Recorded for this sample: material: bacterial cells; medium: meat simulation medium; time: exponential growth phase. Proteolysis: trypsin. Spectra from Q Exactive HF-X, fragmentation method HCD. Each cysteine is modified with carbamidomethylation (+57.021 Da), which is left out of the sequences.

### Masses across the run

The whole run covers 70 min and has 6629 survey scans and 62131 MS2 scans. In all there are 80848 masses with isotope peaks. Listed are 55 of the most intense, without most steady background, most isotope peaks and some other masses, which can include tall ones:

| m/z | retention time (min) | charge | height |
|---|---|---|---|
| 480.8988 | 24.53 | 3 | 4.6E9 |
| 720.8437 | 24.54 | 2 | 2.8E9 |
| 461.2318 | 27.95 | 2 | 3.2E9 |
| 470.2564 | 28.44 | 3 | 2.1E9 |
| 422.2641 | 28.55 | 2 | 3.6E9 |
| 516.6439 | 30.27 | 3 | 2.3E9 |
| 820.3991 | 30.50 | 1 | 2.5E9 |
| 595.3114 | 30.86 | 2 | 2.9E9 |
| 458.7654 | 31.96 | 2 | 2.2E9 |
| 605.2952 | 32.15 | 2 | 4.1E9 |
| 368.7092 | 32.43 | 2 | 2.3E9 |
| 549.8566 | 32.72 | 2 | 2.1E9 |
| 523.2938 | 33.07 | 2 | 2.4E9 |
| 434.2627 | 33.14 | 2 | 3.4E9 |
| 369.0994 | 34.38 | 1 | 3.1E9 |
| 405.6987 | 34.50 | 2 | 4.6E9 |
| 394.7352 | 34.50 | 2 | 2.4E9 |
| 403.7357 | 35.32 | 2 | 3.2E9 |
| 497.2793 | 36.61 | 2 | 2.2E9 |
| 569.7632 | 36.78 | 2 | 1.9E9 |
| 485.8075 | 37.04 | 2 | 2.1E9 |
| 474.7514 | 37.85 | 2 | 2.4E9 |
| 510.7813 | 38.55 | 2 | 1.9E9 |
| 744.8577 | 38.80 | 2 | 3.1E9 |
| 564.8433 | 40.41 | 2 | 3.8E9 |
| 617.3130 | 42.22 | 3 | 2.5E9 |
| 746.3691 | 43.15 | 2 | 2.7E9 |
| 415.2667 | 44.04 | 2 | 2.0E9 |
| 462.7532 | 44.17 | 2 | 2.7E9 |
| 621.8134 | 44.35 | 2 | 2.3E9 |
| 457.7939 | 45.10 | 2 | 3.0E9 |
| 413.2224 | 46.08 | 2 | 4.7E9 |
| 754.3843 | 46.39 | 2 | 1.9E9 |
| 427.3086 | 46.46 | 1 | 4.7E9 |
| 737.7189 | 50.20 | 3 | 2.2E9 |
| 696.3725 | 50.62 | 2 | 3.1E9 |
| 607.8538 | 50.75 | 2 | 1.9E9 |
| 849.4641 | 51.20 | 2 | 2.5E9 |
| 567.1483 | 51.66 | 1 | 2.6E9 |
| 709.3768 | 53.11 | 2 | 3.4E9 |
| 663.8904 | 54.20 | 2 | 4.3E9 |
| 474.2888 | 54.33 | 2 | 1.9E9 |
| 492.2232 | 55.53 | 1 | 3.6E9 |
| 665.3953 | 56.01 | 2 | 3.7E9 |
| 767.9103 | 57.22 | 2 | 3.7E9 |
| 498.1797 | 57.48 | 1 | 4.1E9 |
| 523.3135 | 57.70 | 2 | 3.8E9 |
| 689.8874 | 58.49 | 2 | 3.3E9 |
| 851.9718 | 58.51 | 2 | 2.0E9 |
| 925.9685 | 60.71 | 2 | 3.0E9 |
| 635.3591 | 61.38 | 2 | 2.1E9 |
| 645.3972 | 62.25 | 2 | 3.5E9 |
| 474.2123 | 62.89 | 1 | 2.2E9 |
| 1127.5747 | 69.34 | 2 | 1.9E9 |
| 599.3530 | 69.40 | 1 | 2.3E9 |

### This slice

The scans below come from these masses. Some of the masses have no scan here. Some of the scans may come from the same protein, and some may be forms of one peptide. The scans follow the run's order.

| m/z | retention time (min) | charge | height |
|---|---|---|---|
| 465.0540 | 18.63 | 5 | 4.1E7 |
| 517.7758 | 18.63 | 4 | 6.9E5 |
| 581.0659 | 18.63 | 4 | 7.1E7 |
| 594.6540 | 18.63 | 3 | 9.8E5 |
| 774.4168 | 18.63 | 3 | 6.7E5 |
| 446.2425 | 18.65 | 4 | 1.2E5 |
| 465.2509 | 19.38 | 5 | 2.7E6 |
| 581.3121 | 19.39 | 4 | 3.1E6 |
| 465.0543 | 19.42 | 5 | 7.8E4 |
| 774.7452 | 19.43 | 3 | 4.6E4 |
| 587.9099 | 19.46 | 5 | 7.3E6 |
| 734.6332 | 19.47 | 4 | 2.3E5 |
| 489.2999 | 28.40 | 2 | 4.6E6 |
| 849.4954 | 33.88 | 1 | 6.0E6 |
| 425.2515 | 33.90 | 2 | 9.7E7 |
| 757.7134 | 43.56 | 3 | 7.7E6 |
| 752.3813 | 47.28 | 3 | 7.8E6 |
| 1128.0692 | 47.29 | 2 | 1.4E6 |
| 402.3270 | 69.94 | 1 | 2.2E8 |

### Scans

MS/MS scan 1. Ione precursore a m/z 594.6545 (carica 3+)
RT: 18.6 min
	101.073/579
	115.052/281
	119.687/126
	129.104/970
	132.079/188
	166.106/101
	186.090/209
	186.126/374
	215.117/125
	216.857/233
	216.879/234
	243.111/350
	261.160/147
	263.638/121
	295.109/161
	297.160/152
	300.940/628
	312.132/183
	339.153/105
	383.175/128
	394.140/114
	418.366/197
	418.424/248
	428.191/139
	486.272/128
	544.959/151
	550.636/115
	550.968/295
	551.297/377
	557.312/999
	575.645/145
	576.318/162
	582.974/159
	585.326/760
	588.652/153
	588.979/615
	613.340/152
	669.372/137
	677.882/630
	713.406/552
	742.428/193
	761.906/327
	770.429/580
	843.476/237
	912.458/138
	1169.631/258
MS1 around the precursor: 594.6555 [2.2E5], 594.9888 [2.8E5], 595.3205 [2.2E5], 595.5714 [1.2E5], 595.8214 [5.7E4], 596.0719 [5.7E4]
Identified fragments: y2+ at 261.160 | y5+ at 557.312 | y7+ at 742.428 | y8+ at 843.476 | y9++ at 486.272 | y11+ at 1169.631 | y11++ at 585.326 | y13++ at 677.882 | y14++ at 713.406 | y15++ at 770.429 | y17+++ at 575.645 | b2+ at 115.052 | b3+ at 243.111 | b5+ at 428.191 | y1-H2O+ at 129.104 | y11-H2O++ at 576.318 | y13-NH3++ at 669.372 | y15-NH3++ at 761.906 | a3+ at 215.117 | precursor-H2O+++ at 588.652 | precursor-NH3+++ at 588.979 | int(GQ) at 186.090 | int(GK) at 186.126 | int(PAQ) at 297.160 | int(PTQTGK) at 613.340 | Q immonium at 101.073
Rank 1: GGQNAGKPTQTGKPAQNK, 99%

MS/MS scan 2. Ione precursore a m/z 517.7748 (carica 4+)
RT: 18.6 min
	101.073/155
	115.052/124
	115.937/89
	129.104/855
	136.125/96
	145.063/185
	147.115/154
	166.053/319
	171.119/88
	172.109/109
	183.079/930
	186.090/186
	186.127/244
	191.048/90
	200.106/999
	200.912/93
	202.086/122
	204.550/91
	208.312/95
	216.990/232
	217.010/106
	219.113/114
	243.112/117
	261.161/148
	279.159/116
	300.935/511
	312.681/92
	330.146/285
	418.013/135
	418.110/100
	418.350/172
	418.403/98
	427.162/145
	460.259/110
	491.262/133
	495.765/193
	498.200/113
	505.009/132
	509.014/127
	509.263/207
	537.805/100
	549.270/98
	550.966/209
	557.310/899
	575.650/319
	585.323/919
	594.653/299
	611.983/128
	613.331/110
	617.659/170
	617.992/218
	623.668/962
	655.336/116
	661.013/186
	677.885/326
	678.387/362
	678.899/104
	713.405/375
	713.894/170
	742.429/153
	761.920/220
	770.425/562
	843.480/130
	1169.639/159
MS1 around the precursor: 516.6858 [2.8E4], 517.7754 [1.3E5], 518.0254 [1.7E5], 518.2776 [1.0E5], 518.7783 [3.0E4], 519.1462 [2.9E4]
Against scan 1, this peptide measures about 286.13 Da heavier. The two peak together, so the shorter may have broken off the longer in the ion source. Recurring here: scan 1's y7+, y8+, y11+, y11++, y13++, y14++, y15++ and y17+++.
Identified fragments: y1+ at 147.115 | y2+ at 261.161 | y4+ at 460.259 | y5+ at 557.310 | y5++ at 279.159 | y7+ at 742.429 | y8+ at 843.480 | y11+ at 1169.639 | y11++ at 585.323 | y13++ at 677.885 | y14++ at 713.405 | y15++ at 770.425 | y17+++ at 575.650 | y18+++ at 594.653 | y19+++ at 623.668 | b2+ at 200.106 | b12++ at 549.270 | y1-H2O+ at 129.104 | y15-NH3++ at 761.920 | b2-NH3+ at 183.079 | a2+ at 172.109 | int(GG) at 115.052 | int(SG) at 145.063 | int(GQ) at 186.090 | int(GK) at 186.127 | int(SGG) at 202.086 | int(QN) at 243.112 | int(QSGG) at 330.146 | Q immonium at 101.073 | y13++ 13C at 678.387
Rank 1: AQSGGQNAGKPTQTGKPAQNK, 99%

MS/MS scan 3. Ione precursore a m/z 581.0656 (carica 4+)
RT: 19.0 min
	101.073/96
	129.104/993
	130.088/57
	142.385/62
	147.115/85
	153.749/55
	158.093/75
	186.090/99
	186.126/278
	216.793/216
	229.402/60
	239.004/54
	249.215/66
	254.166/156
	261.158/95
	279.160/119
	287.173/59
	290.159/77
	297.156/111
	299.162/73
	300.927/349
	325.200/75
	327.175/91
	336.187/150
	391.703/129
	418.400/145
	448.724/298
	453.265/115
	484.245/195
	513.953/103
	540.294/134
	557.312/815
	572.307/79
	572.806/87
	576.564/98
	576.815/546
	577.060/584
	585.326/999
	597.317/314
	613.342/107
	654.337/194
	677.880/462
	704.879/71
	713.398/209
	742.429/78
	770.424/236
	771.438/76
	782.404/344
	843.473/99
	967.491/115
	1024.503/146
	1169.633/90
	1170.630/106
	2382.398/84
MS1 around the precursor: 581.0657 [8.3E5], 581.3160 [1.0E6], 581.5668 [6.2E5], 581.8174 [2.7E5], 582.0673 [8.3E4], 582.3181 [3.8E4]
Compared with scan 2, this peptide measures about 253.16 Da heavier. The two peak together, so the shorter may have broken off the longer in the ion source. Recurring here: that scan's y5++, y7+, y8+, y11+, y11++, y13++, y14++ and y15++. Moved by the same mass: scan 2's b2+ to 453.265 (b4+ here).
Identified fragments: y1+ at 147.115 | y2+ at 261.158 | y5+ at 557.312 | y5++ at 279.160 | y7+ at 742.429 | y8+ at 843.473 | y11+ at 1169.633 | y11++ at 585.326 | y13++ at 677.880 | y14++ at 713.398 | y15++ at 770.424 | y15+++ at 513.953 | b2+ at 254.166 | b3+ at 325.200 | b4+ at 453.265 | b5+ at 540.294 | b6+ at 597.317 | b6++ at 299.162 | b7+ at 654.337 | b8+ at 782.404 | b8++ at 391.703 | b9++ at 448.724 | b10+ at 967.491 | b10++ at 484.245 | b11+ at 1024.503 | y1-H2O+ at 129.104 | y1-NH3+ at 130.088 | y11-NH3++ at 576.815 | y14-NH3++ at 704.879 | b6-H2O++ at 290.159 | precursor-H2O++++ at 576.564 | int(GQ-CO) at 158.093 | int(GQ) at 186.090 | int(GK) at 186.126 | int(TGK) at 287.173 | int(PAQ) at 297.156 | Q immonium at 101.073 | y11+ 13C at 1170.630
Rank 1: RPAQSGGQNAGKPTQTGKPAQNK, 99%

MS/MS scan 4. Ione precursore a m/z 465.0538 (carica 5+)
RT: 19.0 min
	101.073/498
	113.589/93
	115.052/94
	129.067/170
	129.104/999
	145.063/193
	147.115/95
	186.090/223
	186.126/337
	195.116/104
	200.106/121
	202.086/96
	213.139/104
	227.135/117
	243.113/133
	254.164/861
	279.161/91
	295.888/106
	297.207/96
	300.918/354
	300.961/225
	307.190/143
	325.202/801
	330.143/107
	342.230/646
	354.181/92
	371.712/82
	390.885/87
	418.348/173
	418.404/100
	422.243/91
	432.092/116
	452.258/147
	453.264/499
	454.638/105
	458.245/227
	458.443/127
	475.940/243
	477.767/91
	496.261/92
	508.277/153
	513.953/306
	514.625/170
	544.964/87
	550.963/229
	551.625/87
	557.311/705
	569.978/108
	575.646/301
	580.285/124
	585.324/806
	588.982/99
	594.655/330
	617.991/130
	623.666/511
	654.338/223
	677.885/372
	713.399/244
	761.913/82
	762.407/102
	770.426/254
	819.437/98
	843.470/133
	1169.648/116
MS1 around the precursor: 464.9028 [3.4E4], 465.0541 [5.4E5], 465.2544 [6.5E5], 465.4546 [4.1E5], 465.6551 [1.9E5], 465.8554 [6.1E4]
The same neutral mass as scan 3, at another charge and at about the same time. The peaks in common include scan 3's y5+, y5++, y11+, y11++, y13++, y14++, y15++ and y15+++.
Identified fragments: y1+ at 147.115 | y3++ at 195.116 | y5+ at 557.311 | y5++ at 279.161 | y8++ at 422.243 | y11+ at 1169.648 | y11++ at 585.324 | y13++ at 677.885 | y13+++ at 452.258 | y14++ at 713.399 | y14+++ at 475.940 | y15++ at 770.426 | y15+++ at 513.953 | y17+++ at 575.646 | y18+++ at 594.655 | y19+++ at 623.666 | b2+ at 254.164 | b3+ at 325.202 | b4+ at 453.264 | b4++ at 227.135 | b7+ at 654.338 | b18+++ at 588.982 | y1-H2O+ at 129.104 | y15-NH3++ at 761.913 | b3-H2O+ at 307.190 | b6-NH3+ at 580.285 | a3+ at 297.207 | int(GG) at 115.052 | int(AG) at 129.067 | int(SG) at 145.063 | int(GQ) at 186.090 | int(GK) at 186.126 | int(AQ) at 200.106 | int(SGG) at 202.086 | int(QN) at 243.113 | int(QSGG) at 330.143 | Q immonium at 101.073
Rank 1: RPAQSGGQNAGKPTQTGKPAQNK, 99%

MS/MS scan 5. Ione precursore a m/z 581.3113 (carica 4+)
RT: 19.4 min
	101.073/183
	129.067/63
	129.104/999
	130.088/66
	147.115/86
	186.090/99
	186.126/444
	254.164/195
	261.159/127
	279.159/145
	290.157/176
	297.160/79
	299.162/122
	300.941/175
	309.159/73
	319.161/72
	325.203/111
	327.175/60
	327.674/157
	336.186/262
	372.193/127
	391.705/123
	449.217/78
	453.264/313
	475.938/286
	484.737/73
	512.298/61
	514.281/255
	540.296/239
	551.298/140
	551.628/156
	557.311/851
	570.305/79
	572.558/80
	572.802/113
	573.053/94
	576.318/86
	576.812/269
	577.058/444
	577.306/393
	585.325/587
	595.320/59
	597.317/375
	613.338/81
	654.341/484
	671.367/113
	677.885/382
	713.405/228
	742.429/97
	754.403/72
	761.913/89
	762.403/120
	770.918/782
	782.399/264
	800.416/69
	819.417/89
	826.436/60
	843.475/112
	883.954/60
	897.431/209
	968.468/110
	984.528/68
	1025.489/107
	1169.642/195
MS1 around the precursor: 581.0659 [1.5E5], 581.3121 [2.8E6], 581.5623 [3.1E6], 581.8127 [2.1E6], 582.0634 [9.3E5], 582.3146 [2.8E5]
Compared with scan 3, this peptide measures about 0.98 Da heavier. Recurring here: that scan's y5+, y5++, y7+, y8+, y11+, y11++, y13++ and y14++. Moved by the same mass, divided by the ion's charge: scan 3's b9++ to 449.217, b10+ to 968.468, b10++ to 484.737, b11+ to 1025.489, y15++ to 770.918.
Identified fragments: y1+ at 147.115 | y2+ at 261.159 | y5+ at 557.311 | y5++ at 279.159 | y7+ at 742.429 | y8+ at 843.475 | y11+ at 1169.642 | y11++ at 585.325 | y13++ at 677.885 | y14++ at 713.405 | y14+++ at 475.938 | y15++ at 770.918 | y15+++ at 514.281 | b2+ at 254.164 | b3+ at 325.203 | b4+ at 453.264 | b5+ at 540.296 | b6+ at 597.317 | b6++ at 299.162 | b7+ at 654.341 | b7++ at 327.674 | b8+ at 782.399 | b8++ at 391.705 | b9+ at 897.431 | b9++ at 449.217 | b10+ at 968.468 | b10++ at 484.737 | b11+ at 1025.489 | b17++ at 819.417 | y1-H2O+ at 129.104 | y1-NH3+ at 130.088 | y3-NH3+ at 372.193 | y11-H2O++ at 576.318 | y15-H2O++ at 761.913 | y15-NH3++ at 762.403 | b6-H2O++ at 290.157 | b7-NH3++ at 319.161 | a5+ at 512.298 | a8+ at 754.403 | precursor-H2O++++ at 576.812 | precursor-NH3++++ at 577.058 | int(AG) at 129.067 | int(GQ) at 186.090 | int(GK) at 186.126 | int(PAQ) at 297.160 | int(PTQTGK) at 613.338 | Q immonium at 101.073 | precursor-NH3++++ 13C at 577.306
Rank 1: RPAQSGGQN[+0.9840]AGKPTQTGKPAQNK, 99%

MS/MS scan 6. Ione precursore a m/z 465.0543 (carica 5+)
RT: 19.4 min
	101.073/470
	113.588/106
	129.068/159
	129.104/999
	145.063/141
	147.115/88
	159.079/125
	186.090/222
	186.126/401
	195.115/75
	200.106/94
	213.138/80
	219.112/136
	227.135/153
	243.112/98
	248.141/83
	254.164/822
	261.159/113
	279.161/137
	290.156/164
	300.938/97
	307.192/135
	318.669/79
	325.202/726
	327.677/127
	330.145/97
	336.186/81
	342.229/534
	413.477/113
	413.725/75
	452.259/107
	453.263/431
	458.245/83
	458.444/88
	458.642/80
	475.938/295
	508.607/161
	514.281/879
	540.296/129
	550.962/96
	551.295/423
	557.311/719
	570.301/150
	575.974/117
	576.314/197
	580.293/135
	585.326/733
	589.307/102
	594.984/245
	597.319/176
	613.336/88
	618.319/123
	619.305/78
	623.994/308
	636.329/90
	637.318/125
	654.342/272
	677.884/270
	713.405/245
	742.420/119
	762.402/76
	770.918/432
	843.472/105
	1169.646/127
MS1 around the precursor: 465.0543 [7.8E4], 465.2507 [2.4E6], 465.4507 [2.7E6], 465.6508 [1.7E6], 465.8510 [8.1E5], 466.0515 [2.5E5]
Same neutral mass as scan 3, at another charge and at about the same time. Recurring here: scan 3's y2+, y5+, y5++, y8+, y11+, y11++, y13++ and y14++.
Identified fragments: y1+ at 147.115 | y2+ at 261.159 | y3++ at 195.115 | y5+ at 557.311 | y5++ at 279.161 | y8+ at 843.472 | y11+ at 1169.646 | y11++ at 585.326 | y13++ at 677.884 | y13+++ at 452.259 | y14++ at 713.405 | y14+++ at 475.938 | b2+ at 254.164 | b3+ at 325.202 | b4+ at 453.263 | b4++ at 227.135 | b5+ at 540.296 | b6+ at 597.319 | b7+ at 654.342 | b7++ at 327.677 | y1-H2O+ at 129.104 | y11-H2O++ at 576.314 | b3-H2O+ at 307.192 | b6-NH3+ at 580.293 | b6-H2O++ at 290.156 | b7-H2O+ at 636.329 | b7-NH3+ at 637.318 | b7-H2O++ at 318.669 | int(AG) at 129.068 | int(SG) at 145.063 | int(TG) at 159.079 | int(GQ) at 186.090 | int(GK) at 186.126 | int(AQ) at 200.106 | int(QN) at 243.112 | int(QSGG) at 330.145 | int(PTQTGK) at 613.336 | Q immonium at 101.073
Rank 1: RPAQSGGQNAGKPTQTGKPAQNK, 99%

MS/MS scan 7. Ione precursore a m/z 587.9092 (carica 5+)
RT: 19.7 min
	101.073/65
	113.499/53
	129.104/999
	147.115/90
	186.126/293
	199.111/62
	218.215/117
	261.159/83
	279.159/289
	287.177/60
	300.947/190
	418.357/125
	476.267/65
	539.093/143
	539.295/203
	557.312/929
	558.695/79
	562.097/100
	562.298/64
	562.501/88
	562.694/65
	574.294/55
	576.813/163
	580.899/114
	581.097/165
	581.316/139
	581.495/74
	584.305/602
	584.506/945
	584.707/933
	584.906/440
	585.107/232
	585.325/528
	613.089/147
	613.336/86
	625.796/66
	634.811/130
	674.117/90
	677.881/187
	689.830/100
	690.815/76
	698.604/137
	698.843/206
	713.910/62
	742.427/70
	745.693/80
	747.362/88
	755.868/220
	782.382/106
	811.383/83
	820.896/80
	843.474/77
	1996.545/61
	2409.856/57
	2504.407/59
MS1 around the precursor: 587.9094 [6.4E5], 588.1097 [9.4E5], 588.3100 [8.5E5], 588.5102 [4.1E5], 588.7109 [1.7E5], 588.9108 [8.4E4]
Against scan 6, this peptide measures about 614.27 Da heavier. Recurring here: scan 6's y1+, y2+, y5+, y5++, y8+, y11++ and y13++. Moved by the same mass, divided by the ion's charge: that scan's b7++ to 634.811 (b12++ here).
Identified fragments: y1+ at 147.115 | y2+ at 261.159 | y5+ at 557.312 | y5++ at 279.159 | y7+ at 742.427 | y8+ at 843.474 | y11++ at 585.325 | y13++ at 677.881 | y26^5 at 539.093 | y27^5 at 562.097 | b12++ at 634.811 | b13++ at 698.843 | b14++ at 755.868 | y1-H2O+ at 129.104 | y11-NH3++ at 576.813 | b13-H2O++ at 689.830 | b15-H2O++ at 782.382 | b16-NH3++ at 811.383 | precursor-H2O^5 at 584.305 | precursor-NH3^5 at 584.506 | int(GK) at 186.126 | int(PT) at 199.111 | int(TGK) at 287.177 | int(PTQTGK) at 613.336 | Q immonium at 101.073 | y26^5 13C at 539.295 | y27^5 13C at 562.298 | y27^5 13C2 at 562.501 | precursor-NH3^5 13C at 584.707 | precursor-NH3^5 13C2 at 584.906 | precursor-NH3^5 13C3 at 585.107
Rank 1: EDNQKRPAQSGGQNAGKPTQTGKPAQNK, 90%

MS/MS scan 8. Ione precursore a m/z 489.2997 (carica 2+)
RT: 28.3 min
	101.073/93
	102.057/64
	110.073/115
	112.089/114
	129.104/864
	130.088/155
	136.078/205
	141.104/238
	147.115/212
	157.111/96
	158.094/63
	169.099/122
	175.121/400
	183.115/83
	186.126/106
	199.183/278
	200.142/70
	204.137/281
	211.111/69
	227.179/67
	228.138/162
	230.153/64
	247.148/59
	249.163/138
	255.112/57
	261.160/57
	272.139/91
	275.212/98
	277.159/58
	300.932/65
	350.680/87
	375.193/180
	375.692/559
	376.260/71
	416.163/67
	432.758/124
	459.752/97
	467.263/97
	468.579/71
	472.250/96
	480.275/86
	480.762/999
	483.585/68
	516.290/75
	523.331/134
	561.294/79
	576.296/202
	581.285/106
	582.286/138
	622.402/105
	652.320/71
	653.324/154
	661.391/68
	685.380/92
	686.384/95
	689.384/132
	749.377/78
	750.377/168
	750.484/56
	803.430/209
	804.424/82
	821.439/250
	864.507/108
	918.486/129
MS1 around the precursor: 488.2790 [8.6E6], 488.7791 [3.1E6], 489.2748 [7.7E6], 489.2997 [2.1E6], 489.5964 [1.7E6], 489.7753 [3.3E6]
Identified fragments: y1+ at 147.115 | y2+ at 275.212 | y3+ at 376.260 | y4+ at 523.331 | y5+ at 622.402 | y7+ at 864.507 | y7++ at 432.758 | b2+ at 228.138 | y1-H2O+ at 129.104 | y1-NH3+ at 130.088 | b2-NH3+ at 211.111 | b6-H2O+ at 685.380 | a2+ at 200.142 | Q immonium at 101.073
Rank 1: LNQVFTKK, 90%
Likely co-fragmented peptide: RGFTNINR (2+), giving y1+ at 175.121 | b5+ at 576.296 | b6+ at 689.384 | b7+ at 803.430 | y7+ at 821.439

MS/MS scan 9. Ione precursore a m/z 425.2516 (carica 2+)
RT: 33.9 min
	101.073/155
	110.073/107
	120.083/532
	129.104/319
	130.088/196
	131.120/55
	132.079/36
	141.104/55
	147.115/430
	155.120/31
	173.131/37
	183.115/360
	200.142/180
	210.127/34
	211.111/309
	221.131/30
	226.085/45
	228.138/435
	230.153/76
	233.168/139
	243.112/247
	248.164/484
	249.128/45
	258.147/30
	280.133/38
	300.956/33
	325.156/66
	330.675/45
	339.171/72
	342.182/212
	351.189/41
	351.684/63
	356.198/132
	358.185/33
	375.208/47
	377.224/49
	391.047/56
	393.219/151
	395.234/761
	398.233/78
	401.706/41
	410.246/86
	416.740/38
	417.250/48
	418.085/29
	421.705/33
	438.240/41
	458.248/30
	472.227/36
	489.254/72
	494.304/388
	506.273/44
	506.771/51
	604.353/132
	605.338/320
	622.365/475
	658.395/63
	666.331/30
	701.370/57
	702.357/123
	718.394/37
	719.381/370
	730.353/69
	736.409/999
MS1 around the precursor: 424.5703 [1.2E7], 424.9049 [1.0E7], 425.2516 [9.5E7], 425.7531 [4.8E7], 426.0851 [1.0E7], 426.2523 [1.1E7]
Compared with scan 8, the neutral mass is about 128.10 Da lighter. Shared peaks include that scan's b2+ and y1+. Shifted by that mass: that scan's y3+ to 248.164 (y2+ here), y4+ to 395.234 (y3+ here), y5+ to 494.304 (y4+ here), y7+ to 736.409 (y6+ here).
Identified fragments: y1+ at 147.115 | y2+ at 248.164 | y3+ at 395.234 | y4+ at 494.304 | y5+ at 622.365 | y6+ at 736.409 | b2+ at 228.138 | b3+ at 356.198 | y1-H2O+ at 129.104 | y1-NH3+ at 130.088 | y2-H2O+ at 230.153 | y3-H2O+ at 377.224 | y5-H2O+ at 604.353 | y5-NH3+ at 605.338 | y6-H2O+ at 718.394 | y6-NH3+ at 719.381 | b2-H2O+ at 210.127 | b2-NH3+ at 211.111 | b3-NH3+ at 339.171 | b4-NH3+ at 438.240 | a2+ at 200.142 | precursor-NH3++ at 416.740 | int(FT-CO) at 221.131 | int(NQ) at 243.112 | int(FT) at 249.128 | int(NQV) at 342.182 | int(QVF) at 375.208 | int(NQVF) at 489.254 | Q immonium at 101.073 | F immonium at 120.083
Rank 1: LNQVFTK, 99%

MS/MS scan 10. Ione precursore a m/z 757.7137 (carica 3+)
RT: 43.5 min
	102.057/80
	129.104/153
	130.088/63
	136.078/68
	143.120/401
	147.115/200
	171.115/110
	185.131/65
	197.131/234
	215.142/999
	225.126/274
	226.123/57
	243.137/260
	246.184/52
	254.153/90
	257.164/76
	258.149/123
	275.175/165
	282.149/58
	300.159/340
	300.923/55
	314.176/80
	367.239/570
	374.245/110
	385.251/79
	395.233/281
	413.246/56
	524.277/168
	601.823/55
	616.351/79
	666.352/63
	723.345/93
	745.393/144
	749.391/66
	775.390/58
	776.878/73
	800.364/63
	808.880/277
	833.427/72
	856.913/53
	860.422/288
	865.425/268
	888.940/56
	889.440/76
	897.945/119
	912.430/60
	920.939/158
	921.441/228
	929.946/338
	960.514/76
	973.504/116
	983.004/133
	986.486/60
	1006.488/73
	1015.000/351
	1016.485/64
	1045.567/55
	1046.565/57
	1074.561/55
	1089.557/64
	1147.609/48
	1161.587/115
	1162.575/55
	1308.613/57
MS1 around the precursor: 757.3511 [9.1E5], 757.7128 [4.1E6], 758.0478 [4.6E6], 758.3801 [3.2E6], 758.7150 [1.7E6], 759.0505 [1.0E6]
Identified fragments: y1+ at 147.115 | y2+ at 275.175 | y3+ at 374.245 | y5+ at 616.351 | y6+ at 745.393 | y7+ at 860.422 | y8+ at 973.504 | y9+ at 1074.561 | y10+ at 1161.587 | y12++ at 723.345 | y14++ at 808.880 | y15++ at 865.425 | y16++ at 929.946 | y17++ at 986.486 | y18++ at 1015.000 | b2+ at 243.137 | b3+ at 300.159 | b4+ at 413.246 | y1-H2O+ at 129.104 | y1-NH3+ at 130.088 | y2-H2O+ at 257.164 | y2-NH3+ at 258.149 | y14-CH4SO++ at 776.878 | y14-NH3++ at 800.364 | y15-CH4SO++ at 833.427 | y15-NH3++ at 856.913 | y16-CH4SO++ at 897.945 | y16-H2O++ at 920.939 | y16-NH3++ at 921.441 | y18-CH4SO++ at 983.004 | y18-NH3++ at 1006.488 | b2-H2O+ at 225.126 | b3-H2O+ at 282.149 | b4-H2O+ at 395.233 | b5-H2O+ at 524.277 | a1+ at 102.057 | a2+ at 215.142 | a4+ at 385.251 | int(LG-CO) at 143.120 | int(LG) at 171.115
Rank 1: ELGIELGNHM[+15.9949]STIDENQVQK, 99%

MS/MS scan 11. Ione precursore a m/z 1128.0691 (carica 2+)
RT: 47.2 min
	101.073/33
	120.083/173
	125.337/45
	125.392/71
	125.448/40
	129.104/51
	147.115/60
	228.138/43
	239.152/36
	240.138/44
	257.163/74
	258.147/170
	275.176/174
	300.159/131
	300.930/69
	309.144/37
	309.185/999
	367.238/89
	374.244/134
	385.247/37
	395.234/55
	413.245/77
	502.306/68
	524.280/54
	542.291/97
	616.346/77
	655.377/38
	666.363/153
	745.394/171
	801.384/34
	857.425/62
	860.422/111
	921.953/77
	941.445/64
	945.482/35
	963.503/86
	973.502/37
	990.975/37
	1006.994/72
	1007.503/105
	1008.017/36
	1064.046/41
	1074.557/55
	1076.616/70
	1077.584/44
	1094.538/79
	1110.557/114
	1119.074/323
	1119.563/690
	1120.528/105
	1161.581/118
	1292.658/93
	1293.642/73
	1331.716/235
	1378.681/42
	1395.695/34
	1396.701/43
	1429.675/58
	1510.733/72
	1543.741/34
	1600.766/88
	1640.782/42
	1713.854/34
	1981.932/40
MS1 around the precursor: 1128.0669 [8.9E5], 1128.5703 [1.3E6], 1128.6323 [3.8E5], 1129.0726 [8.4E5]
Relative to scan 10, the neutral mass is about 16.00 Da lighter. Shared peaks include that scan's y2+, y3+, y5+, y6+, y7+, y8+, y9+ and y10+. Shifted by that mass, divided by the ion's charge: that scan's y15++ to 857.425, y16++ to 921.953, y18++ to 1006.994.
Identified fragments: y1+ at 147.115 | y2+ at 275.176 | y3+ at 374.244 | y4+ at 502.306 | y5+ at 616.346 | y6+ at 745.394 | y7+ at 860.422 | y8+ at 973.502 | y9+ at 1074.557 | y10+ at 1161.581 | y12+ at 1429.675 | y13+ at 1543.741 | y14+ at 1600.766 | y15+ at 1713.854 | y15++ at 857.425 | y16++ at 921.953 | y18++ at 1006.994 | b3+ at 300.159 | b4+ at 413.245 | b5+ at 542.291 | b6+ at 655.377 | b9+ at 963.503 | b10+ at 1094.538 | b13+ at 1395.695 | b14+ at 1510.733 | b17++ at 941.445 | b18++ at 990.975 | y1-H2O+ at 129.104 | y2-H2O+ at 257.163 | y2-NH3+ at 258.147 | b4-H2O+ at 395.234 | b5-H2O+ at 524.280 | b9-H2O+ at 945.482 | b13-NH3+ at 1378.681 | a4+ at 385.247 | precursor-H2O++ at 1119.074 | precursor-NH3++ at 1119.563 | Q immonium at 101.073 | y18++ 13C at 1007.503 | b13+ 13C at 1396.701
Rank 1: ELGIELGNHMSTIDENQVQK, 99%

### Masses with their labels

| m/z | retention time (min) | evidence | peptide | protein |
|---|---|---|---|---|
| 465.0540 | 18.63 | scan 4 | RPAQSGGQNAGKPTQTGKPAQNK | infB |
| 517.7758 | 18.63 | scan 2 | AQSGGQNAGKPTQTGKPAQNK | infB |
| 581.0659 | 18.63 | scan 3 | RPAQSGGQNAGKPTQTGKPAQNK | infB |
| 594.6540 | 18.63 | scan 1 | GGQNAGKPTQTGKPAQNK | infB |
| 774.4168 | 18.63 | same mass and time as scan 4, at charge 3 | RPAQSGGQNAGKPTQTGKPAQNK | infB |
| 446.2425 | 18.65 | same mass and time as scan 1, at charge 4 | GGQNAGKPTQTGKPAQNK | infB |
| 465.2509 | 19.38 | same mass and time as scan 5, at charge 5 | RPAQSGGQN[+0.9840]AGKPTQTGKPAQNK | infB |
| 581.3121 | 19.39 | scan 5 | RPAQSGGQN[+0.9840]AGKPTQTGKPAQNK | infB |
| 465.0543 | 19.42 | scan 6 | RPAQSGGQNAGKPTQTGKPAQNK | infB |
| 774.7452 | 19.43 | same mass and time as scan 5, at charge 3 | RPAQSGGQN[+0.9840]AGKPTQTGKPAQNK | infB |
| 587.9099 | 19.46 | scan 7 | EDNQKRPAQSGGQNAGKPTQTGKPAQNK | infB |
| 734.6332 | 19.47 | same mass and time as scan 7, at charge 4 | EDNQKRPAQSGGQNAGKPTQTGKPAQNK | infB |
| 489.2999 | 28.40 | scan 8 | LNQVFTKK | infB |
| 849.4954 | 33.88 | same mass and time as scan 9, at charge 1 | LNQVFTK | infB |
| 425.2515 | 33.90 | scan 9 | LNQVFTK | infB |
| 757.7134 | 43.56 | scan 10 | ELGIELGNHM[+15.9949]STIDENQVQK | infB |
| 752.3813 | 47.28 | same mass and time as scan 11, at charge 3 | ELGIELGNHMSTIDENQVQK | infB |
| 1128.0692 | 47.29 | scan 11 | ELGIELGNHMSTIDENQVQK | infB |
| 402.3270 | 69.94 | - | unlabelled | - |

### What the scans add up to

- Scans 1, 2, 3, 4, 5, 6, 7, 8, 9, 10 and 11: 7 peptides of Translation initiation factor IF-2 (infB, A0AAW9JZQ6). These scans cover residues 26-53 and 83-110 of its 825 residues.